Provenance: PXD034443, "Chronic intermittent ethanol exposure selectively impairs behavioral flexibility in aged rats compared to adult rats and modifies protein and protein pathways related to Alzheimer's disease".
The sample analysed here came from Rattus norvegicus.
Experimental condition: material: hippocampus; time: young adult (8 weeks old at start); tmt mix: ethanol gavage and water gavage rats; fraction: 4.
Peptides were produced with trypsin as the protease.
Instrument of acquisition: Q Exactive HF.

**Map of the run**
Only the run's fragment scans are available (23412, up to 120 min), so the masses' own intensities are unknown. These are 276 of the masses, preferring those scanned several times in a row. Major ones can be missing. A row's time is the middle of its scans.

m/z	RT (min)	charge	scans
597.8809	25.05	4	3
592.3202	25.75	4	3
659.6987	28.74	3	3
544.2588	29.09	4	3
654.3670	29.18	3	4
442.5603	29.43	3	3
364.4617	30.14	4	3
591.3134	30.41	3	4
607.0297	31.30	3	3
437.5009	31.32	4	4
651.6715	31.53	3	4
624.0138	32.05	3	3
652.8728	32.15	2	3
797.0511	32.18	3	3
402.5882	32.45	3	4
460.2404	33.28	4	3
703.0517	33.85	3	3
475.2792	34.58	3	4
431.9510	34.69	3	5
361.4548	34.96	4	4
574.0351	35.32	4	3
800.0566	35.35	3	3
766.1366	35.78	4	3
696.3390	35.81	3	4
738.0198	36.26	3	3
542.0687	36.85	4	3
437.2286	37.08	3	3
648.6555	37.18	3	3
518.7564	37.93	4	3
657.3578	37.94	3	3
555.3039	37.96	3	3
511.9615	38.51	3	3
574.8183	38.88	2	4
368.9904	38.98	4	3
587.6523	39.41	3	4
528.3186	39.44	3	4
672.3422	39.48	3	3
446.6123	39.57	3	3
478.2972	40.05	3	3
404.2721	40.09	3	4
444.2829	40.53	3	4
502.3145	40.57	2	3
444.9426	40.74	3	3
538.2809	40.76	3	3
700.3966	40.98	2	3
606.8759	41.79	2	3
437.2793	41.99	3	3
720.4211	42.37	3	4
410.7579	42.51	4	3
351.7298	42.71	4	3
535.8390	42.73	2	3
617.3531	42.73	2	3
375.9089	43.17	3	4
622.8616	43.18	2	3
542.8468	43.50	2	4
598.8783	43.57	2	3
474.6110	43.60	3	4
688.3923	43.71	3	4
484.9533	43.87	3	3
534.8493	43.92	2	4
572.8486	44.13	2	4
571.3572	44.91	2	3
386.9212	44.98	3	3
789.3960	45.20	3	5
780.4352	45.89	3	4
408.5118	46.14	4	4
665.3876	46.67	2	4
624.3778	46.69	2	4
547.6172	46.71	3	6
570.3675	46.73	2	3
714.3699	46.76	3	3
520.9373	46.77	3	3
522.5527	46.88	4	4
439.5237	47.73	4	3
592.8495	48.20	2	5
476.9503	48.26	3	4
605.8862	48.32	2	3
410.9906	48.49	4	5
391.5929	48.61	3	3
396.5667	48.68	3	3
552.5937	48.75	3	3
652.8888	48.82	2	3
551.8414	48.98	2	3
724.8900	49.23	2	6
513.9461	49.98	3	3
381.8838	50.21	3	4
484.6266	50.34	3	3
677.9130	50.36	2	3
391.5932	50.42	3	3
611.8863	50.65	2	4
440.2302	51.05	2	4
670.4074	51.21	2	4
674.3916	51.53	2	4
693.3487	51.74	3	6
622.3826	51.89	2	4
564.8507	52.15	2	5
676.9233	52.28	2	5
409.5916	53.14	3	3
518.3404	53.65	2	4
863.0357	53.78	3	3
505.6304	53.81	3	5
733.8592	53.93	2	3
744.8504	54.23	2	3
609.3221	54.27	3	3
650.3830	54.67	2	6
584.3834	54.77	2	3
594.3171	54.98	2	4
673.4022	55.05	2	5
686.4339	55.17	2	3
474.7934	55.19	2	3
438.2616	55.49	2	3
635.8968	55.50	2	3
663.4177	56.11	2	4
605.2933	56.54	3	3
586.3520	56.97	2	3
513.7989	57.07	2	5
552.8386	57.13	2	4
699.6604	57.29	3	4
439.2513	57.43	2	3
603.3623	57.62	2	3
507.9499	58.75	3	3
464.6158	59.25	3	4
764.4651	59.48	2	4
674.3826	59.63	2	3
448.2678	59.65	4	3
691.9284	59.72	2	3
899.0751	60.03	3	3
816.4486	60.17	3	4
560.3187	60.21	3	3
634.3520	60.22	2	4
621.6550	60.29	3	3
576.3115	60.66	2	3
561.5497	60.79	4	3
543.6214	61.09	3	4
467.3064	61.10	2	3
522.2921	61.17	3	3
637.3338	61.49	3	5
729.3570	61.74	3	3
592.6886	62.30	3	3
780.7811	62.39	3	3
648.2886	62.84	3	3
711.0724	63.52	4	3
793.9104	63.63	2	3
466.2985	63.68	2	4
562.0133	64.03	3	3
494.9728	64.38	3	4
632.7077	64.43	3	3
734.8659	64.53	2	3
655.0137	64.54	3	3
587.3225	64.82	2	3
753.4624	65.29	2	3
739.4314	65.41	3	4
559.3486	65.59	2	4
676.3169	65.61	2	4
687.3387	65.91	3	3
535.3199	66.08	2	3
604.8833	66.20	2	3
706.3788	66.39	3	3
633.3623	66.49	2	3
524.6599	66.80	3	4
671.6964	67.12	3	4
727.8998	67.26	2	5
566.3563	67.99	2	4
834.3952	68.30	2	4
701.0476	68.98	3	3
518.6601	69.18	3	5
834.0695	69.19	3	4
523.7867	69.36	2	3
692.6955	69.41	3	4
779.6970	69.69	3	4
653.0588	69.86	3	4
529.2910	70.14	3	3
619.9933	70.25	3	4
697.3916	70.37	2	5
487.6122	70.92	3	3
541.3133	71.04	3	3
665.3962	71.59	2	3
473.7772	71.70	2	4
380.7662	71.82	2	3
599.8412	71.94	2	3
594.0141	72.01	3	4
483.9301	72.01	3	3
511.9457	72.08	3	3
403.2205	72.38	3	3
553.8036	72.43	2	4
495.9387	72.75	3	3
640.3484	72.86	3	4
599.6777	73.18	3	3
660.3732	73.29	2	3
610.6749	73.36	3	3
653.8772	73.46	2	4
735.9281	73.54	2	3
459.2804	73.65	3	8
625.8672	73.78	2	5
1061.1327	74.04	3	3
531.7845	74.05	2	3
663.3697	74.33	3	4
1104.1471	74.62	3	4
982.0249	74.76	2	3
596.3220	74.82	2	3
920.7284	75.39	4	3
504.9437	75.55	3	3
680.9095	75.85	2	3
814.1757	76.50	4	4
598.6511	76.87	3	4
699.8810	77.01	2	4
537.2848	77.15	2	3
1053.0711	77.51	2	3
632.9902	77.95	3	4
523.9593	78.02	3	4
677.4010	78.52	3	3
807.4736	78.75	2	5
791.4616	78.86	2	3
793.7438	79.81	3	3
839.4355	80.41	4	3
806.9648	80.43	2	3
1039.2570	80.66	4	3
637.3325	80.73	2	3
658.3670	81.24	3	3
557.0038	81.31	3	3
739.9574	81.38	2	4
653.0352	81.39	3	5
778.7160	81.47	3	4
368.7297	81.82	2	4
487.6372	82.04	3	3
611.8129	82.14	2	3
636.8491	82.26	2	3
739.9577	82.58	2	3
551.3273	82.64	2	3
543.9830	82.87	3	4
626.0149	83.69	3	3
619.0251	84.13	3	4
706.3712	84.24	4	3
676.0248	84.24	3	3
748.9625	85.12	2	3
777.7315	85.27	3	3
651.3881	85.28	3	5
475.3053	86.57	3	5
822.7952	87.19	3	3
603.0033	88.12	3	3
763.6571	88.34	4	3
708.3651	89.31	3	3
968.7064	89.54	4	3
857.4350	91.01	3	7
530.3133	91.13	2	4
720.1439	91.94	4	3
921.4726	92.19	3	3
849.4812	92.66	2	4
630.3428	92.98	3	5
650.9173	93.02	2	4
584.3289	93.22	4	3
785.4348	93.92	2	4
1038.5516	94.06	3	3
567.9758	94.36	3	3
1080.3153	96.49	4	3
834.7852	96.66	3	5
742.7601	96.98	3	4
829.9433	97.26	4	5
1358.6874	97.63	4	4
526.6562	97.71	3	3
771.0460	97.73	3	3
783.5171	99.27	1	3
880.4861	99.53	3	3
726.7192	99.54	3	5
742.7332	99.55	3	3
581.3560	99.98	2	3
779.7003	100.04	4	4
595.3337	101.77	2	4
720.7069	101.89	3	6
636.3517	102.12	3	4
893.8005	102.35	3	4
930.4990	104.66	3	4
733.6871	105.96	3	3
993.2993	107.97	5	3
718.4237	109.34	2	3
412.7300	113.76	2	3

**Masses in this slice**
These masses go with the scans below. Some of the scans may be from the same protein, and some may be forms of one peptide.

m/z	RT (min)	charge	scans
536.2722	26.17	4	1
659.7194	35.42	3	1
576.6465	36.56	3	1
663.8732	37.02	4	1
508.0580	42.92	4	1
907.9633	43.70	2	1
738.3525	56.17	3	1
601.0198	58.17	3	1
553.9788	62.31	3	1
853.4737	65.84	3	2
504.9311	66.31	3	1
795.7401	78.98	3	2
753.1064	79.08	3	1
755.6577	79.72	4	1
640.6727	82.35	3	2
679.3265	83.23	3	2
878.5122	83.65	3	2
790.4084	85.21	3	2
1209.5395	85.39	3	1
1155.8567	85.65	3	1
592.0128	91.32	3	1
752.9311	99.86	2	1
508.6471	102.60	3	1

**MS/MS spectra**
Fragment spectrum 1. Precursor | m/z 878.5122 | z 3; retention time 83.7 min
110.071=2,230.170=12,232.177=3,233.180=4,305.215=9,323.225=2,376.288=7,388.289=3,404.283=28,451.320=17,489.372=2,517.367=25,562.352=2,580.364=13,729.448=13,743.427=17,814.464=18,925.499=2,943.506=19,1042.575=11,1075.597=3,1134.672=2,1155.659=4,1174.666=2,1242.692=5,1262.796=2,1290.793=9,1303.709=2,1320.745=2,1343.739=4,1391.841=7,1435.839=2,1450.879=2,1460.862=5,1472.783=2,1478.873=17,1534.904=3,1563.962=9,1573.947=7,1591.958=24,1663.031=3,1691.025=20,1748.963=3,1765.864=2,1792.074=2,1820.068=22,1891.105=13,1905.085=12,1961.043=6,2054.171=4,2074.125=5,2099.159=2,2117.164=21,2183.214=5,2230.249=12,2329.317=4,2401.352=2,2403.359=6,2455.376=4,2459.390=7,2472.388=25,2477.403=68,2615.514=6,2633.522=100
Fragment annotation: y1+ (451.320), y2+ (580.364), y3+ (743.427), y4+ (814.464), y5+ (943.506), y6+ (1042.575), y7+ (1155.659), y8+ (1242.692), y9+ (1343.739), y10+ (1472.783), y11+ (1905.085), y13+ (2117.164), y14+ (2230.249), b1+ (404.283), b2+ (517.367), b4+ (729.448), b6+ (1290.793), b7+ (1391.841), b8+ (1478.873), b9+ (1591.958), b10+ (1691.025), b11+ (1820.068), b12+ (1891.105), b13+ (2054.171), b14+ (2183.214), y2-H2O+ (562.352), y5-H2O+ (925.499), y13-H2O+ (2099.159), b8-H2O+ (1460.862), b9-H2O+ (1573.947), a1+ (376.288), a2+ (489.372), a6+ (1262.796), a8+ (1450.879), a9+ (1563.962), a10+ (1663.031), a11+ (1792.074), p+ (2633.522), cleaved tag (305.215)
Ranked matches:
#1 (+304.21)-VLPDK(+304.21)ETSLVEAYEK(+304.21), probability 99%

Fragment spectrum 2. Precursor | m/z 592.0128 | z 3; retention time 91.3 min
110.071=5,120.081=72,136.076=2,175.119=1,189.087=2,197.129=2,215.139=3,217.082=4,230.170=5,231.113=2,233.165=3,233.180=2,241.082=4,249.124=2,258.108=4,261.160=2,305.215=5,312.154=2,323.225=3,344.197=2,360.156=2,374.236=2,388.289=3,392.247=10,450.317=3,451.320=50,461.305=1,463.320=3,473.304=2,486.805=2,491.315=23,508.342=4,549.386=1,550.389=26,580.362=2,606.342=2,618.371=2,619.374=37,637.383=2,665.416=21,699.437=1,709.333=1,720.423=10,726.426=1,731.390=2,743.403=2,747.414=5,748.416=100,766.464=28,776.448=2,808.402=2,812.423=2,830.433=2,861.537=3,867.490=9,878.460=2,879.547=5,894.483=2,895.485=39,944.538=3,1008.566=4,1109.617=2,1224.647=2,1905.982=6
Fragment annotation: y1+ (451.320), y2+ (550.389), y3+ (665.416), y4+ (766.464), y5+ (879.547), b1+ (392.247), b2+ (491.315), b3+ (619.374), b4+ (748.416), b5+ (895.485), b6+ (1008.566), b7+ (1109.617), b8+ (1224.647), y5-H2O+ (861.537), b2-H2O+ (473.304), b4-NH3+ (731.390), b5-NH3+ (878.460), a2+ (463.320), a4+ (720.423), a5+ (867.490), internal TD-CO (189.087), internal LT-H2O (197.129), internal LT (215.139), internal TD (217.082), internal FL-CO (233.165), internal QE (258.108), internal FL (261.160), F immonium (120.081), cleaved tag (305.215)
Ranked matches:
#1 (+304.21)-SVQEFLTDVK(+304.21), probability 99%

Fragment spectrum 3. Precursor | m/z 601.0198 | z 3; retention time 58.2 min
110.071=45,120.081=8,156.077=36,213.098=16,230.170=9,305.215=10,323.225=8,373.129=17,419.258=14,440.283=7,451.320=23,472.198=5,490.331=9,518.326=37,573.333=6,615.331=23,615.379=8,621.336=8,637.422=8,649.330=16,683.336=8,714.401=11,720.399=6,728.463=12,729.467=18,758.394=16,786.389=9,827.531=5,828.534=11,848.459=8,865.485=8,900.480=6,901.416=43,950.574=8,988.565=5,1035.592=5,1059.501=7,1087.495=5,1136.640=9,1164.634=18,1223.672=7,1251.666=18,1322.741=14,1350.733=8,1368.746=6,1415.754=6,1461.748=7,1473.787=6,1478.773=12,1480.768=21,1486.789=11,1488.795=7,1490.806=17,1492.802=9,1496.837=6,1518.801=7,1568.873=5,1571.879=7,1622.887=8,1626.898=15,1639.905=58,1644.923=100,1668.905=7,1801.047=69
Fragment annotation: y1+ (451.320), y3+ (637.422), b4+ (865.485), b6+ (1035.592), b7+ (1164.634), b8+ (1251.666), b9+ (1350.733), b2-NH3+ (573.333), b3-NH3+ (720.399), b4-NH3+ (848.459), a7+ (1136.640), a8+ (1223.672), a9+ (1322.741), p+ (1801.047), F immonium (120.081), cleaved tag (305.215)
Ranked matches:
#1 (+304.21)-REFQLGESVK(+304.21), probability 90%

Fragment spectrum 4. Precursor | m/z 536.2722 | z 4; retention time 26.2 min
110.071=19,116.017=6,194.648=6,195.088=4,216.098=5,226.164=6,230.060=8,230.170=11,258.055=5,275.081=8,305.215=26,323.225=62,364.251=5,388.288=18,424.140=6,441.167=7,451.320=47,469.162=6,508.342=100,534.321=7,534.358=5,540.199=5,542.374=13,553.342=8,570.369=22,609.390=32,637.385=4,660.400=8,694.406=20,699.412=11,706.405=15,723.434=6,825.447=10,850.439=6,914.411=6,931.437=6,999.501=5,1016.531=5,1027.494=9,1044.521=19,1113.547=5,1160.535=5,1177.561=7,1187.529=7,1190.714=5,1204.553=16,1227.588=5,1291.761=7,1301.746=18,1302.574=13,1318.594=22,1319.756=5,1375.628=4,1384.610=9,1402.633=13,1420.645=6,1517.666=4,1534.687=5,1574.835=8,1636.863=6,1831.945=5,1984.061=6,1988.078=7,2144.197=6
Fragment annotation: y1+ (451.320), y1++ (226.164), y2+ (508.342), y3+ (609.390), y4+ (723.434), b6+ (931.437), b7+ (1044.521), b8+ (1204.553), b9+ (1318.594), y4-NH3+ (706.405), b6-NH3+ (914.411), b7-NH3+ (1027.494), b8-NH3+ (1187.529), a7+ (1016.531), internal GH (195.088), internal NT (216.098), internal C(+57.02)N (275.081), H immonium (110.071), cleaved tag (305.215)
Ranked matches:
#1 (+304.21)-C(+57.02)NGHASLC(+57.02)NTNTGK(+304.21), probability 99%

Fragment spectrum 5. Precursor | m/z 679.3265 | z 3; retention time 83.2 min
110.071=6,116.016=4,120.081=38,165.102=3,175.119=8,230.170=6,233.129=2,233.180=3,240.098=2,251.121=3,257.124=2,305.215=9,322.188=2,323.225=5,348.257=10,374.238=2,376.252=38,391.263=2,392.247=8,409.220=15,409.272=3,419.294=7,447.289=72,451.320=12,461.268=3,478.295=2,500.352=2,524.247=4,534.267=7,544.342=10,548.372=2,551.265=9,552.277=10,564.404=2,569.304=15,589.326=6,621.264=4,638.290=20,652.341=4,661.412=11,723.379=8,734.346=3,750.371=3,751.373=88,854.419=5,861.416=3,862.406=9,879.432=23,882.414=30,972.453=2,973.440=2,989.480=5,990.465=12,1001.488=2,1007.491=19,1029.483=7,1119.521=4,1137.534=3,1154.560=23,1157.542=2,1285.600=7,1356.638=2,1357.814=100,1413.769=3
Fragment annotation: y1+ (175.119), y2+ (322.188), y3+ (409.220), y4+ (524.247), y5+ (638.290), y7+ (879.432), y8+ (1007.491), y9+ (1154.560), y11+ (1356.638), b1+ (392.247), b2+ (552.277), b4+ (751.373), b5+ (882.414), b6+ (1029.483), b7+ (1157.542), b8+ (1285.600), y5-NH3+ (621.264), y7-H2O+ (861.416), y7-NH3+ (862.406), y8-H2O+ (989.480), y8-NH3+ (990.465), y9-NH3+ (1137.534), b2-H2O+ (534.267), b4-NH3+ (734.346), a3+ (652.341), a4+ (723.379), a5+ (854.419), a6+ (1001.488), internal QQ (257.124), F immonium (120.081), cleaved tag (305.215)
Ranked matches:
#1 (+304.21)-SC(+57.02)QAMFQQINDSFR, probability 99%

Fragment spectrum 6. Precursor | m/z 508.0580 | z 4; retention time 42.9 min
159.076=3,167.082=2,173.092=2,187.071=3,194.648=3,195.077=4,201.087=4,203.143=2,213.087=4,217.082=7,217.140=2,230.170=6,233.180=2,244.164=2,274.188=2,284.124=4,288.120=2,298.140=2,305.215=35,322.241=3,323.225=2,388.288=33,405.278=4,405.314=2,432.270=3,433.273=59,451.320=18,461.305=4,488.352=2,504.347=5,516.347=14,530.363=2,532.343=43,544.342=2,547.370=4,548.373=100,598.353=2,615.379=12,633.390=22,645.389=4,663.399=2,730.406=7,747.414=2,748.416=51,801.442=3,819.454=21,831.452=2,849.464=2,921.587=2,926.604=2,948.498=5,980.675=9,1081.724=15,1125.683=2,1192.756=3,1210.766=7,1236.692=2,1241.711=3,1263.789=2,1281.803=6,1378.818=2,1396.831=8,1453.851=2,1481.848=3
Fragment annotation: y1+ (451.320), y2+ (548.373), y3+ (980.675), y4+ (1081.724), y5+ (1210.766), y6+ (1281.803), y7+ (1396.831), b1+ (433.273), b2+ (532.343), b3+ (633.390), b4+ (748.416), b5+ (819.454), b6+ (948.498), b8+ (1481.848), y2-H2O+ (530.363), y5-H2O+ (1192.756), y6-H2O+ (1263.789), y7-H2O+ (1378.818), b3-H2O+ (615.379), b4-H2O+ (730.406), b5-H2O+ (801.442), a1+ (405.278), a2+ (504.347), a8+ (1453.851), internal DA-CO (159.076), internal AE-CO (173.092), internal DA (187.071), internal AE (201.087), internal TD (217.082), internal TDA (288.120), internal ETK(+304.21)-H2O (645.389), internal ETK(+304.21) (663.399), cleaved tag (305.215)
Ranked matches:
#1 (+304.21)-QVTDAETK(+304.21)PK(+304.21), probability 99%

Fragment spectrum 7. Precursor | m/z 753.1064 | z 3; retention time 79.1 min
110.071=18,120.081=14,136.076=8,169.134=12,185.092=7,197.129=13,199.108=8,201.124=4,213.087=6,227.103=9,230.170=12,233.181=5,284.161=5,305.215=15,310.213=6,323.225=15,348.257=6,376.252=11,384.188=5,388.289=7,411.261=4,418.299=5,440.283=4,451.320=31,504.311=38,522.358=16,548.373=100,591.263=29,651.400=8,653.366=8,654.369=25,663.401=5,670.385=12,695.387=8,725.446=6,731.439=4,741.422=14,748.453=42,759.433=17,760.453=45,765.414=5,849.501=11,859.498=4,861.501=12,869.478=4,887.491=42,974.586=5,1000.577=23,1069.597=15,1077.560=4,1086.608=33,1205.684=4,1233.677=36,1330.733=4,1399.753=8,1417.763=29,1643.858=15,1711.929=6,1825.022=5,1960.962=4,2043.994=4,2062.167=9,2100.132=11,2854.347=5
Fragment annotation: y1+ (451.320), y2+ (548.373), y3+ (663.401), y4+ (760.453), y5+ (861.501), y6+ (974.586), b1+ (376.252), b2+ (504.311), b5+ (759.433), b6+ (887.491), b7+ (1000.577), b4-H2O+ (670.385), b5-H2O+ (741.422), b6-H2O+ (869.478), b8-H2O+ (1069.597), a1+ (348.257), a5+ (731.439), a6+ (859.498), internal PV-CO (169.134), internal PS (185.092), internal PV (197.129), internal TP (199.108), internal IS (201.124), internal PD (213.087), internal SPV (284.161), internal PVL (310.213), internal QPSA (384.188), internal PVLT (411.261), cleaved tag (305.215)
Ranked matches:
#1 (+304.21)-AQPSAQISPVLTPDPK(+304.21), probability 99%

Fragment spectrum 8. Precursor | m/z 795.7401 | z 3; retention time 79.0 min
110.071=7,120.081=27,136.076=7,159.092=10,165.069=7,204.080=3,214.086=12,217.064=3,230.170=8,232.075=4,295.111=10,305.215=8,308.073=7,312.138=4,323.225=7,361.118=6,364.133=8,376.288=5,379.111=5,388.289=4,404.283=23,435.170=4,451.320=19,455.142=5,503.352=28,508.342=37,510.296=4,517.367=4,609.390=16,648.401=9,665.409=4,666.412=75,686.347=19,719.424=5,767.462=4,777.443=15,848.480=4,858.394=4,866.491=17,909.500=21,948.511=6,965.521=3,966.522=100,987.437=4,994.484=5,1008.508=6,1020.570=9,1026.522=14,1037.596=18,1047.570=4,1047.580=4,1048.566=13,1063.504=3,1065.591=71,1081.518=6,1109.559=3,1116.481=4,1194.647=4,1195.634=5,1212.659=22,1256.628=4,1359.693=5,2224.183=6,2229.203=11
Fragment annotation: y1+ (451.320), y2+ (508.342), y3+ (609.390), y6+ (866.491), y7+ (1026.522), b1+ (404.283), b2+ (503.352), b3+ (666.412), b5+ (909.500), b6+ (966.522), b7+ (1065.591), b8+ (1212.659), b9+ (1359.693), y6-H2O+ (848.480), y7-H2O+ (1008.508), y8-CH4SO+ (1109.559), y9-CH4SO+ (1256.628), b3-H2O+ (648.401), b4-H2O+ (777.443), b6-H2O+ (948.511), b7-H2O+ (1047.580), b7-NH3+ (1048.566), b8-H2O+ (1194.647), b8-NH3+ (1195.634), a1+ (376.288), a7+ (1037.596), internal C(+57.02)A-CO (204.080), internal C(+57.02)A (232.075), internal FM(+15.99) (295.111), internal M(+15.99)C(+57.02) (308.073), internal C(+57.02)AE (361.118), internal M(+15.99)C(+57.02)A (379.111), internal FM(+15.99)C(+57.02) (455.142), F immonium (120.081), Y immonium (136.076), cleaved tag (305.215)
Ranked matches:
#1 (+304.21)-VVYENGVFM(+15.99)C(+57.02)AEGTGK(+304.21), probability 99%

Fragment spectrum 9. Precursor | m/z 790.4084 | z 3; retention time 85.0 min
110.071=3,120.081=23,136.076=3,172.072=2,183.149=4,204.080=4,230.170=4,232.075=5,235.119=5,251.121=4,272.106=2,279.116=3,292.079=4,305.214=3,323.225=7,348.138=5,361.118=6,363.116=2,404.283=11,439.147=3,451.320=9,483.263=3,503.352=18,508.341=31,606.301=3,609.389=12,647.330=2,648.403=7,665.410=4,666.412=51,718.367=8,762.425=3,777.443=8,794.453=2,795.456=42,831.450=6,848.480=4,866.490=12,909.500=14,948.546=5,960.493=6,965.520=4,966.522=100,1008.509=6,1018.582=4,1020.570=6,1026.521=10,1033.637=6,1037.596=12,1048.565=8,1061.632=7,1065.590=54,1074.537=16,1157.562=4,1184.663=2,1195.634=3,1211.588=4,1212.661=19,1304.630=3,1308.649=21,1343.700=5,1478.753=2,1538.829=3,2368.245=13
Compared with scan 8, the neutral mass is about 16.00 Da lighter. Shared peaks include that scan's b6+, b7+, b8+, y1+, y2+, y3+, y6+ and y7+. Moved by the same mass: that scan's b9+ to 1343.700.
Fragment annotation: y1+ (451.320), y2+ (508.341), y3+ (609.389), y6+ (866.490), y7+ (1026.521), y8+ (1157.562), y9+ (1304.630), b1+ (404.283), b2+ (503.352), b3+ (666.412), b4+ (795.456), b5+ (909.500), b6+ (966.522), b7+ (1065.590), b8+ (1212.661), b9+ (1343.700), y6-H2O+ (848.480), y7-H2O+ (1008.509), b3-H2O+ (648.403), b4-H2O+ (777.443), b7-NH3+ (1048.565), b8-NH3+ (1195.634), a7+ (1037.596), a8+ (1184.663), internal NG (172.072), internal C(+57.02)A-CO (204.080), internal C(+57.02)A (232.075), internal FM-CO (251.121), internal FM (279.116), internal MC(+57.02) (292.079), internal C(+57.02)AE (361.118), internal MC(+57.02)A (363.116), internal FMC(+57.02) (439.147), F immonium (120.081), Y immonium (136.076), cleaved tag (305.214)
Ranked matches:
#1 (+304.21)-VVYENGVFMC(+57.02)AEGTGK(+304.21), probability 99%

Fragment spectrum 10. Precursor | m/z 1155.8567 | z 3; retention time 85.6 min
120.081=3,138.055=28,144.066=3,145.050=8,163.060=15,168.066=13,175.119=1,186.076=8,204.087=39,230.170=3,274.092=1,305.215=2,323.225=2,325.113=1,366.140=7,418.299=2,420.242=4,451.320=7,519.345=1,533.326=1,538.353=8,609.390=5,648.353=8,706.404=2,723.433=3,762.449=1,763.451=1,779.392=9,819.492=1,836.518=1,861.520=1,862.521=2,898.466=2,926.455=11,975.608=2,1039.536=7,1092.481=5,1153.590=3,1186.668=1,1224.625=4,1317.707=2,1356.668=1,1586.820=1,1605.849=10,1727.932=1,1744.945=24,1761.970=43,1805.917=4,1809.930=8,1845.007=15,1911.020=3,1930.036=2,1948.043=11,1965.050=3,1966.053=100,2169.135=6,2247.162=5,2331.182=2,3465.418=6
Fragment annotation: y1+ (451.320), y2+ (538.353), y3+ (609.390), y4+ (723.433), y5+ (836.518), b1+ (420.242), b2+ (533.326), b3+ (648.353), b4+ (779.392), b5+ (926.455), b7+ (1153.590), b8+ (1224.625), y4-NH3+ (706.404), y5-NH3+ (819.492), a5+ (898.466), ox HexNAc fragment (138.055), ox HexNAc fragment (144.066), ox HexNAc-2H2O (168.066), ox HexNAc-H2O (186.076), ox HexNAc (204.087), ox HexHexNAc (366.140), Y0+ (1761.970), Y1+ (1965.050), F immonium (120.081), cleaved tag (305.215), Y1+ iso1 (1966.053)
Ranked matches:
#1 (+304.21)-DLDMFIN(+1702.58)ASK(+304.21) isolated at M+1, probability 90%

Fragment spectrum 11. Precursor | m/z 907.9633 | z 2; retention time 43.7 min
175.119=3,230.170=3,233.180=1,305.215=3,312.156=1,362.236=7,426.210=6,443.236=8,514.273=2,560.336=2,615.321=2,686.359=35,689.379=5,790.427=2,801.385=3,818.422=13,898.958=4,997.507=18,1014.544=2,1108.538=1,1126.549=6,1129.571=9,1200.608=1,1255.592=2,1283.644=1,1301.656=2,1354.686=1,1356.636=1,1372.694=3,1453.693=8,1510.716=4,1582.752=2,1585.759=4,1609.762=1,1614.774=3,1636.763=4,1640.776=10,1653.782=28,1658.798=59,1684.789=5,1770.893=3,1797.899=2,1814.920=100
Fragment annotation: y1+ (175.119), y4+ (443.236), y5+ (514.273), y6+ (615.321), y7+ (686.359), y8+ (801.385), y10+ (997.507), y11+ (1126.549), y12+ (1255.592), y13+ (1356.636), y14+ (1453.693), b1+ (362.236), b3+ (560.336), b4+ (689.379), b5+ (818.422), b7+ (1014.544), b8+ (1129.571), b9+ (1200.608), b10+ (1301.656), b11+ (1372.694), y4-NH3+ (426.210), y11-H2O+ (1108.538), b10-H2O+ (1283.644), b11-H2O+ (1354.686), a5+ (790.427), p-H2O++ (898.958), p+ (1814.920), internal PVD (312.156), cleaved tag (305.215)
Ranked matches:
#1 (+304.21)-GPTEEPVDATAPGNR, probability 99%

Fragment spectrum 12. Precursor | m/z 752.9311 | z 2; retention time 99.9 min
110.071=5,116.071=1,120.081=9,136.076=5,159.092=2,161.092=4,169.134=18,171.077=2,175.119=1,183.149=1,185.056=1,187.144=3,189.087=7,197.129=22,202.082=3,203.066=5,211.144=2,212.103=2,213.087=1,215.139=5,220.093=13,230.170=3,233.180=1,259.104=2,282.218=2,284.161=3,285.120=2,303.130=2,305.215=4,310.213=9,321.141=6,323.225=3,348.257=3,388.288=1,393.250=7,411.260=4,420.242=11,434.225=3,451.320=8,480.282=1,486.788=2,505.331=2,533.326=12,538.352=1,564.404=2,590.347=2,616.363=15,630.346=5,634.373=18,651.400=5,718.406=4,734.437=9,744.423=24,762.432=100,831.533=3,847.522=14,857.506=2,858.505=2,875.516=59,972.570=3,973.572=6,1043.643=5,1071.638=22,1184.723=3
Fragment annotation: y2+ (220.093), y3+ (321.141), y4+ (434.225), y6+ (630.346), b1+ (420.242), b2+ (533.326), b3+ (634.373), b4+ (762.432), b5+ (875.516), b6+ (972.570), b7+ (1071.638), b8+ (1184.723), y2-H2O+ (202.082), y2-NH3+ (203.066), y3-H2O+ (303.130), b3-H2O+ (616.363), b5-H2O+ (857.506), a2+ (505.331), a4+ (734.437), a5+ (847.522), a7+ (1043.643), p-NH3++ (744.423), internal TS-CO (161.092), internal PV-CO (169.134), internal TS-H2O (171.077), internal LP-CO (183.149), internal LT-CO (187.144), internal TS (189.087), internal PV (197.129), internal LP (211.144), internal LT (215.139), internal LPV (310.213), internal PVIT (411.260), cleaved tag (305.215)
Ranked matches:
#1 (+304.21)-DLTQLPVITSN, probability 99%

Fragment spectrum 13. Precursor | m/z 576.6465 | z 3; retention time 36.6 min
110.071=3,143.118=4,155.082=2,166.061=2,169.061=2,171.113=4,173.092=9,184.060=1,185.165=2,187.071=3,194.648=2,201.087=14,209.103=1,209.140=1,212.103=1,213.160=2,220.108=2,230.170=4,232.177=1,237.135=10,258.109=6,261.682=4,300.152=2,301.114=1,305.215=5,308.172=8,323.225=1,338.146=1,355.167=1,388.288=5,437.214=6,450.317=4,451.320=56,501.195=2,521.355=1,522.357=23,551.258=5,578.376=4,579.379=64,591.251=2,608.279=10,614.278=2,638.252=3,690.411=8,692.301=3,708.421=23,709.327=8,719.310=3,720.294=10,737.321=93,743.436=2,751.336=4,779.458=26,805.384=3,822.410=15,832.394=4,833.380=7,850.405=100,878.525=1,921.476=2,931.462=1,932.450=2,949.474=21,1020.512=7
Fragment annotation: y1+ (451.320), y2+ (522.357), y2++ (261.682), y3+ (579.379), y4+ (708.421), y5+ (779.458), y6+ (878.525), b2+ (237.135), b3+ (308.172), b4+ (437.214), b5+ (551.258), b6+ (608.279), b7+ (737.321), b8+ (850.405), b9+ (949.474), b10+ (1020.512), y4-H2O+ (690.411), b6-NH3+ (591.251), b7-H2O+ (719.310), b7-NH3+ (720.294), b8-H2O+ (832.394), b8-NH3+ (833.380), b9-H2O+ (931.462), b9-NH3+ (932.450), a2+ (209.140), a7+ (709.327), a8+ (822.410), a9+ (921.476), internal VA-CO (143.118), internal GE-H2O (169.061), internal VA (171.113), internal AE-CO (173.092), internal LV-CO (185.165), internal GE (187.071), internal AE (201.087), internal HA (209.103), internal LV (213.160), internal AEG (258.109), internal ENG (301.114), internal HAE (338.146), H immonium (110.071), cleaved tag (305.215)
Ranked matches:
#1 VHAENGELVAEGAK(+304.21), probability 99%

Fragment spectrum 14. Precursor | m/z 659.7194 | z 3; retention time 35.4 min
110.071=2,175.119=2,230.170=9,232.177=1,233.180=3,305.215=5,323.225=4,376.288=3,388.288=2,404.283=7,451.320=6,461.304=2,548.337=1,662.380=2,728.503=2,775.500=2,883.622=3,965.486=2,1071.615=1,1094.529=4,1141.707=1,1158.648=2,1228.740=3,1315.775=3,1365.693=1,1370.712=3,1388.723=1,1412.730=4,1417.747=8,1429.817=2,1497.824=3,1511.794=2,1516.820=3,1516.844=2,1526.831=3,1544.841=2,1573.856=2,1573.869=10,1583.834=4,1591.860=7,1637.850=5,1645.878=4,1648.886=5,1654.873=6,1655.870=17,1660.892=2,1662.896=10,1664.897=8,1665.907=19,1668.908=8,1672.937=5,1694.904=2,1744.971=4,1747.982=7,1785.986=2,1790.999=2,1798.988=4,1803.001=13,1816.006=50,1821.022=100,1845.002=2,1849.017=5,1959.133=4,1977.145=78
Fragment annotation: y1+ (451.320), y2+ (883.622), y4+ (1141.707), y5+ (1228.740), y6+ (1315.775), y7+ (1429.817), y8+ (1516.844), y9+ (1573.869), b1+ (404.283), b2+ (461.304), b3+ (548.337), b4+ (662.380), b7+ (965.486), b8+ (1094.529), b9+ (1526.831), a1+ (376.288), p+ (1977.145), cleaved tag (305.215)
Ranked matches:
#1 (+304.21)-VGSNSSEEK(+304.21)K(+304.21), probability 90%

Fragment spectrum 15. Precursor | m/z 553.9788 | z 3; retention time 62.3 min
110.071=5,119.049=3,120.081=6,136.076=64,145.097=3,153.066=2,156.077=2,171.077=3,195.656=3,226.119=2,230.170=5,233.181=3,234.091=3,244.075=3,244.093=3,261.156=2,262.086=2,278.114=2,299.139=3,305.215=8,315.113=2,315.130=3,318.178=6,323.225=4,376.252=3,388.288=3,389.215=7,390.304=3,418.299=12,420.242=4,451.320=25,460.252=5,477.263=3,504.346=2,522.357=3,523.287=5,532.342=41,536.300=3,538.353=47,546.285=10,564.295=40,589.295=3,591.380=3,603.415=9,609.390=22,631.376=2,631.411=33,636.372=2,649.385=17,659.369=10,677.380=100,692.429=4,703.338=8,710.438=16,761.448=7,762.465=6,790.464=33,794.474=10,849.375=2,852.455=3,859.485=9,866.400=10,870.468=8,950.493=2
Fragment annotation: none made
Ranked matches: unknown

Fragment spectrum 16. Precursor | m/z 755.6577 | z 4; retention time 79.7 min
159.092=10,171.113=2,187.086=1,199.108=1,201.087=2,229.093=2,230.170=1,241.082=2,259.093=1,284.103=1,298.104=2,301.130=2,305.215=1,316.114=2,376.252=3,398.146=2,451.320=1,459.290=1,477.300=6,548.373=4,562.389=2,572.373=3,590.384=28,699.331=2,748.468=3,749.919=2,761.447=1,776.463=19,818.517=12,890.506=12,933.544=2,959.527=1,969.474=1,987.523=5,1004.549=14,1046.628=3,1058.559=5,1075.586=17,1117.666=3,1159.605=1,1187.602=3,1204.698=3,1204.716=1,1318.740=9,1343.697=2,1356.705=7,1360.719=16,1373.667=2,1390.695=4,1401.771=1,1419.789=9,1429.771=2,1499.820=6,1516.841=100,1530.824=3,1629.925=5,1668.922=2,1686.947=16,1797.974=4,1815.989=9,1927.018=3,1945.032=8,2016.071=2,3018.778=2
Fragment annotation: y1+ (451.320), y2+ (548.373), y4+ (818.517), y5+ (933.544), y6+ (1046.628), y7+ (1117.666), y8+ (1204.698), y9+ (1318.740), y10+ (1419.789), y11+ (1516.841), y12+ (1629.925), y13+ (1686.947), y14+ (1815.989), y15+ (1945.032), y16+ (2016.071), b1+ (376.252), b2+ (477.300), b3+ (590.384), b4+ (776.463), b5+ (890.506), b6+ (1004.549), b7+ (1075.586), b10+ (1390.695), y10-H2O+ (1401.771), y11-NH3+ (1499.820), y11-H2O++ (749.919), y13-H2O+ (1668.922), y14-H2O+ (1797.974), y15-H2O+ (1927.018), b2-H2O+ (459.290), b3-H2O+ (572.373), b6-NH3+ (987.523), b7-NH3+ (1058.559), b8-NH3+ (1187.602), b10-NH3+ (1373.667), a3+ (562.389), a4+ (748.468), internal GL (171.113), internal PT (199.108), internal AE (201.087), internal NN (229.093), internal EE-H2O (241.082), internal EE (259.093), internal EEG-H2O (298.104), internal WN (301.130), internal EEG (316.114), W immonium (159.092), cleaved tag (305.215)
Ranked matches:
#1 (+304.21)-ATLWNNAEEGLPTNSALDNRPK(+304.21), probability 99%

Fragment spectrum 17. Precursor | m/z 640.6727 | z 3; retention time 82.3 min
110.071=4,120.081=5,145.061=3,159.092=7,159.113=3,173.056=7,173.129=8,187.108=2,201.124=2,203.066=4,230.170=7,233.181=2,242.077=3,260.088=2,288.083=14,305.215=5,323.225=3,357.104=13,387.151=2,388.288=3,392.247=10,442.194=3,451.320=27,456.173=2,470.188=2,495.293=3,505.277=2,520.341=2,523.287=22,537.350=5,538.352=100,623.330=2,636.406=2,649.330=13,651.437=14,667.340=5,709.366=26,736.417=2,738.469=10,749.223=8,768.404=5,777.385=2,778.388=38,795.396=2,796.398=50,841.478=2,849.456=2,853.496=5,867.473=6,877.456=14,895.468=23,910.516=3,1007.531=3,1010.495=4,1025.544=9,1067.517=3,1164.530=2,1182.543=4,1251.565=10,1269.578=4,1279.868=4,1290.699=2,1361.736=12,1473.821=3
Fragment annotation: y1+ (451.320), y2+ (538.352), y3+ (651.437), y4+ (738.469), y5+ (853.496), y6+ (910.516), y7+ (1025.544), b1+ (392.247), b2+ (523.287), b3+ (709.366), b4+ (796.398), b5+ (895.468), b6+ (1010.495), b7+ (1067.517), b8+ (1182.543), b9+ (1269.578), y2-H2O+ (520.341), y7-H2O+ (1007.531), b2-H2O+ (505.277), b4-H2O+ (778.388), b5-H2O+ (877.456), b8-H2O+ (1164.530), b9-H2O+ (1251.565), a2+ (495.293), a4+ (768.404), a5+ (867.473), internal N(+0.98)G-CO (145.061), internal SV-CO (159.113), internal N(+0.98)G (173.056), internal SI-CO (173.129), internal SV (187.108), internal SI (201.124), internal DS (203.066), internal GDS-H2O (242.077), internal GDS (260.088), internal N(+0.98)GD (288.083), internal VN(+0.98)GD (387.151), W immonium (159.092), cleaved tag (305.215)
Ranked matches:
#1 (+304.21)-SMWSVN(+0.98)GDSISK(+304.21), probability 99%

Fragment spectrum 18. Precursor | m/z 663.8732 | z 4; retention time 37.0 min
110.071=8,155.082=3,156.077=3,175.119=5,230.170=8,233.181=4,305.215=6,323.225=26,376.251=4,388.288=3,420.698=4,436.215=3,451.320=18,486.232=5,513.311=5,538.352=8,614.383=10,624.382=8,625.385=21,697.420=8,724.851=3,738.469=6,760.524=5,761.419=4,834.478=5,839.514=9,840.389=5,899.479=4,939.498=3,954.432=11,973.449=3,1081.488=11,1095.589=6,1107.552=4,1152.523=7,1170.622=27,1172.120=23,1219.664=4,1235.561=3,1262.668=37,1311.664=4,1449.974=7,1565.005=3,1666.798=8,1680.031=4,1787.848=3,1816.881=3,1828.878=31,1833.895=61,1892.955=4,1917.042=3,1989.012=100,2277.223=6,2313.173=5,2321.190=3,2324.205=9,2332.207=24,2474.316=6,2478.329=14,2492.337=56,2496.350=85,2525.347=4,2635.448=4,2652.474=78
Fragment annotation: y1+ (451.320), y4+ (760.524), y7+ (1449.974), y8+ (1565.005), y9+ (1680.031), y14+ (2277.223), b1+ (376.251), b2+ (513.311), b6+ (973.449), b11+ (1892.955), p+ (2652.474), H immonium (110.071), cleaved tag (305.215)
Ranked matches:
#1 (+304.21)-AHQC(+57.02)GDDDK(+304.21)TRPLVK(+304.21), probability 90%

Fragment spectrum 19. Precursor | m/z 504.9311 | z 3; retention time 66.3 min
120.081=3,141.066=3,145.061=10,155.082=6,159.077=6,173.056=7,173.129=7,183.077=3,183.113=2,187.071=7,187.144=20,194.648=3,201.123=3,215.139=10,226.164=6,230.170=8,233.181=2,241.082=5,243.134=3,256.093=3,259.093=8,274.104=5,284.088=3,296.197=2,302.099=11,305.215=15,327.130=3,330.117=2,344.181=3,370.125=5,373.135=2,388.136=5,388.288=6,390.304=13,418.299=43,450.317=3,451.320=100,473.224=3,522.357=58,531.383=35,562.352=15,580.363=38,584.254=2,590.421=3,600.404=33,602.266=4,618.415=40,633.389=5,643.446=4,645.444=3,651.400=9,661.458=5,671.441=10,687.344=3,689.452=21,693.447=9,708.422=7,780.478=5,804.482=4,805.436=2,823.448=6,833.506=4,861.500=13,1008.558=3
Fragment annotation: y1+ (451.320), y1++ (226.164), y2+ (580.363), y3+ (693.447), y4+ (780.478), b2+ (215.139), b3+ (344.181), b4+ (473.224), b5+ (602.266), y2-H2O+ (562.352), b5-H2O+ (584.254), a2+ (187.144), internal EEE-H2O (370.125), internal EEE (388.136), cleaved tag (305.215)
Ranked matches:
#1 TLEEEMSLEK(+304.21), probability 99%

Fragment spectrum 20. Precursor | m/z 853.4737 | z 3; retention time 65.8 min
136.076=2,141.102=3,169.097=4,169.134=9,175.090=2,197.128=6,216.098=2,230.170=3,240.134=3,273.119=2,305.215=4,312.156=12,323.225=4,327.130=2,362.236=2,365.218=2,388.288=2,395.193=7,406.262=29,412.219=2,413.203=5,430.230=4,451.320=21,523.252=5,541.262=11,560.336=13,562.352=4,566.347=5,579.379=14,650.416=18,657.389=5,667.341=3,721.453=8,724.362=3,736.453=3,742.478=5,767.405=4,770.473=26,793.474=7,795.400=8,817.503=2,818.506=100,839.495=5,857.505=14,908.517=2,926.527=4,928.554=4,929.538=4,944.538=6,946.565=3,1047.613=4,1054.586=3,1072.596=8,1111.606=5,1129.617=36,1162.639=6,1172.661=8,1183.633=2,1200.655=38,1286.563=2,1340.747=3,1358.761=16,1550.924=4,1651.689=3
Fragment annotation: y1+ (451.320), y2+ (579.379), y3+ (650.416), y4+ (721.453), y5+ (818.506), y6+ (946.565), y7+ (1047.613), y8+ (1162.639), y10+ (1358.761), b1+ (406.262), b3+ (560.336), b4+ (657.389), b5+ (770.473), b6+ (857.505), b7+ (944.538), b8+ (1072.596), b9+ (1129.617), b10+ (1200.655), y2-NH3+ (562.352), y6-NH3+ (929.538), y10-H2O+ (1340.747), b6-H2O+ (839.495), b7-H2O+ (926.527), b8-H2O+ (1054.586), b9-H2O+ (1111.606), b10-NH3+ (1183.633), a5+ (742.478), a10+ (1172.661), internal AP-CO (141.102), internal AP (169.097), internal PV-CO (169.134), internal PV (197.128), internal SQ (216.098), internal PAA (240.134), internal SQG (273.119), internal PVD (312.156), internal PGPL (365.218), internal PVDT (413.203), internal PVDTQ (541.262), cleaved tag (305.215)
Ranked matches:
#1 (+304.21)-TPGPLSSQGAPVDTQPAAQK(+304.21), probability 99%

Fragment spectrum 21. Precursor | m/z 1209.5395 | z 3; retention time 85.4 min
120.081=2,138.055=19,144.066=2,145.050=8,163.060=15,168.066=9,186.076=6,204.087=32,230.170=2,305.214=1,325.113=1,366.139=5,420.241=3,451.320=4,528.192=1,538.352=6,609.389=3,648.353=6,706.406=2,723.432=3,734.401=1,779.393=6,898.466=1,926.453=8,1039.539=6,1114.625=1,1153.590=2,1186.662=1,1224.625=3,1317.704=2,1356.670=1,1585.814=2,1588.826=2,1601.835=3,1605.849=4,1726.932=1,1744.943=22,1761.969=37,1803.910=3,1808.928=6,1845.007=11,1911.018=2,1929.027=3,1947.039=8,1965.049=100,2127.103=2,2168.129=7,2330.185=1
Fragment annotation: y1+ (451.320), y2+ (538.352), y3+ (609.389), y4+ (723.432), y7+ (1114.625), b1+ (420.241), b3+ (648.353), b4+ (779.393), b5+ (926.453), b6+ (1039.539), b7+ (1153.590), b8+ (1224.625), y4-NH3+ (706.406), a5+ (898.466), ox HexNAc fragment (138.055), ox HexNAc fragment (144.066), ox HexNAc-2H2O (168.066), ox HexNAc-H2O (186.076), ox HexNAc (204.087), ox HexHexNAc (366.139), ox Hex2HexNAc (528.192), Y0+ (1761.969), Y1+ (1965.049), Y2+ (2168.129), Y3+ (2330.185), F immonium (120.081), cleaved tag (305.214)
Ranked matches:
#1 (+304.21)-DLDMFIN(+1864.63)ASK(+304.21), probability 90%

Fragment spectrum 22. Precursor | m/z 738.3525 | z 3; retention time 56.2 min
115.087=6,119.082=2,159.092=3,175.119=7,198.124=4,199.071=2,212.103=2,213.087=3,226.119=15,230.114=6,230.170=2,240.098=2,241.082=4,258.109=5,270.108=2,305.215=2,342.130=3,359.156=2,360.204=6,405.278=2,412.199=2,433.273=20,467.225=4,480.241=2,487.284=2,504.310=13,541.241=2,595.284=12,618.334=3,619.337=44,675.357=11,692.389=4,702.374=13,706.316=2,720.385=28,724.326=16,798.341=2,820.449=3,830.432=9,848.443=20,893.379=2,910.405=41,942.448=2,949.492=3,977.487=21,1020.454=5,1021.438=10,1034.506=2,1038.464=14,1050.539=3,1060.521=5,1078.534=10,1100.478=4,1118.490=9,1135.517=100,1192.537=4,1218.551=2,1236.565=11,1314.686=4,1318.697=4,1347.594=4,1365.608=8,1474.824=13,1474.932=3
Fragment annotation: y1+ (175.119), y3+ (467.225), y4+ (595.284), y5+ (724.326), y6+ (910.405), y7+ (1038.464), y8+ (1135.517), y9+ (1236.565), y10+ (1365.608), b1+ (433.273), b2+ (504.310), b3+ (619.337), b4+ (720.385), b5+ (848.443), b6+ (977.487), b7+ (1078.534), y5-H2O+ (706.316), y6-NH3+ (893.379), y7-H2O+ (1020.454), y7-NH3+ (1021.438), y8-NH3+ (1118.490), y9-H2O+ (1218.551), y10-H2O+ (1347.594), b2-NH3+ (487.284), b4-H2O+ (702.374), b5-H2O+ (830.432), b7-H2O+ (1060.521), a1+ (405.278), a4+ (692.389), a5+ (820.449), a6+ (949.492), a7+ (1050.539), internal PQ-CO (198.124), internal TQ-H2O (212.103), internal PQ (226.119), internal TQ (230.114), internal QE-H2O (240.098), internal QE (258.109), internal TQE (359.156), internal PQW (412.199), internal PQWE (541.241), internal PQWEQE (798.341), W immonium (159.092), cleaved tag (305.215)
Ranked matches:
#1 (+304.21)-QADTQETPQWEQEYR, probability 99%

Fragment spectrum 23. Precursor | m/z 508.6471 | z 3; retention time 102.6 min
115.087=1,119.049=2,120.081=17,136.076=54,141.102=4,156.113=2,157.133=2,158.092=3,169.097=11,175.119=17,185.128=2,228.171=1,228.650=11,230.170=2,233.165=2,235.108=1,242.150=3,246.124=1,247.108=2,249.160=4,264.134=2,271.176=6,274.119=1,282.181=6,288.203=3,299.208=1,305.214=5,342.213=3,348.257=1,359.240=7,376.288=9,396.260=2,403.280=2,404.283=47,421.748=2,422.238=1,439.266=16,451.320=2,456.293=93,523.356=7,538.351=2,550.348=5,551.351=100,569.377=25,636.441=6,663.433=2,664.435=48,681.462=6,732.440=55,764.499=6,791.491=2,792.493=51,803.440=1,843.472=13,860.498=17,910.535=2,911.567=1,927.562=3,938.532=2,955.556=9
Fragment annotation: y1+ (175.119), y2+ (288.203), y3+ (359.240), y4+ (456.293), y4++ (228.650), y5+ (569.377), y6+ (732.440), y7+ (860.498), b1+ (404.283), b2+ (551.351), b3+ (664.435), b4+ (792.493), b5+ (955.556), y1-NH3+ (158.092), y2-NH3+ (271.176), y3-NH3+ (342.213), y4-NH3+ (439.266), y7-NH3+ (843.472), y7-NH3++ (422.238), b5-NH3+ (938.532), a1+ (376.288), a2+ (523.356), a3+ (636.441), a4+ (764.499), a5+ (927.562), internal PA-CO (141.102), internal AI-CO (157.133), internal PA (169.097), internal AI (185.128), internal LQ (242.150), internal LPA (282.181), F immonium (120.081), Y immonium (136.076), cleaved tag (305.214)
Ranked matches:
#1 (+304.21)-VFLQYLPAIR, probability 99%

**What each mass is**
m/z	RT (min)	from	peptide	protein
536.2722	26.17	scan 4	(+304.21)-C(+57.02)NGHASLC(+57.02)NTNTGK(+304.21)	Atrn
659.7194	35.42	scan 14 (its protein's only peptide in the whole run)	(+304.21)-VGSNSSEEK(+304.21)K(+304.21)	Fmr1 (rests on one peptide)
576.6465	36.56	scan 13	VHAENGELVAEGAK(+304.21)	Dpysl5
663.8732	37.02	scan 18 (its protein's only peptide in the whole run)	(+304.21)-AHQC(+57.02)GDDDK(+304.21)TRPLVK(+304.21)	Trir (rests on one peptide)
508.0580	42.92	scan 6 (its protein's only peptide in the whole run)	(+304.21)-QVTDAETK(+304.21)PK(+304.21)	Bub3 (rests on one peptide)
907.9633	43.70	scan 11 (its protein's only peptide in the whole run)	(+304.21)-GPTEEPVDATAPGNR	Sdhaf1 (rests on one peptide)
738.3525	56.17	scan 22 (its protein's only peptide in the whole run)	(+304.21)-QADTQETPQWEQEYR	Smpdl3b (rests on one peptide)
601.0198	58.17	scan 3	(+304.21)-REFQLGESVK(+304.21)	Gna13
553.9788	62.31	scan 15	not assigned	-
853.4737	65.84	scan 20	(+304.21)-TPGPLSSQGAPVDTQPAAQK(+304.21)	Synj1
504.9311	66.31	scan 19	TLEEEMSLEK(+304.21)	Synj1
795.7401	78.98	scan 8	(+304.21)-VVYENGVFM(+15.99)C(+57.02)AEGTGK(+304.21)	Dpysl5
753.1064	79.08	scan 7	(+304.21)-AQPSAQISPVLTPDPK(+304.21)	Synj1
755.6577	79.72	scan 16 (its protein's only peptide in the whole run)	(+304.21)-ATLWNNAEEGLPTNSALDNRPK(+304.21)	Pikfyve (rests on one peptide)
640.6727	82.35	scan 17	(+304.21)-SMWSVN(+0.98)GDSISK(+304.21)	Synj1
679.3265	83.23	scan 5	(+304.21)-SC(+57.02)QAMFQQINDSFR	Edc4
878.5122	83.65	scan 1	(+304.21)-VLPDK(+304.21)ETSLVEAYEK(+304.21)	Dpysl5
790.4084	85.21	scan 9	(+304.21)-VVYENGVFMC(+57.02)AEGTGK(+304.21)	Dpysl5
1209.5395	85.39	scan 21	(+304.21)-DLDMFIN(+1864.63)ASK(+304.21)	Atrn
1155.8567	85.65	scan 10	(+304.21)-DLDMFIN(+1702.58)ASK(+304.21) isolated at M+1	Atrn
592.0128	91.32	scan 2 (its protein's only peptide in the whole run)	(+304.21)-SVQEFLTDVK(+304.21)	Baz1b (rests on one peptide)
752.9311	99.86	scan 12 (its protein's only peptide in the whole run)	(+304.21)-DLTQLPVITSN	Sec24b (rests on one peptide)
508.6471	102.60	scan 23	(+304.21)-VFLQYLPAIR	Gna13

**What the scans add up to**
- Scans 1, 8, 9 and 13: 3 peptides of Dihydropyrimidinase-related protein 5 (Dpysl5, Q9JHU0). These scans cover residues 101-115, 190-203 and 445-460 of its 564 residues.
- Scans 3 and 23: 2 peptides of Guanine nucleotide-binding protein subunit alpha-13 (Gna13, Q6Q7Y5). These scans cover residues 141-150 and 166-175 of its 377 residues.
- Scans 4, 10 and 21: 2 peptides of Attractin (Atrn, Q99J86). These scans cover residues 1114-1127 and 1195-1204 of its 1432 residues.
- Scans 7, 17, 19 and 20: 4 peptides of Synaptojanin-1 (Synj1, Q62910). These scans cover residues 427-438, 976-985, 1075-1094 and 1343-1358 of its 1574 residues.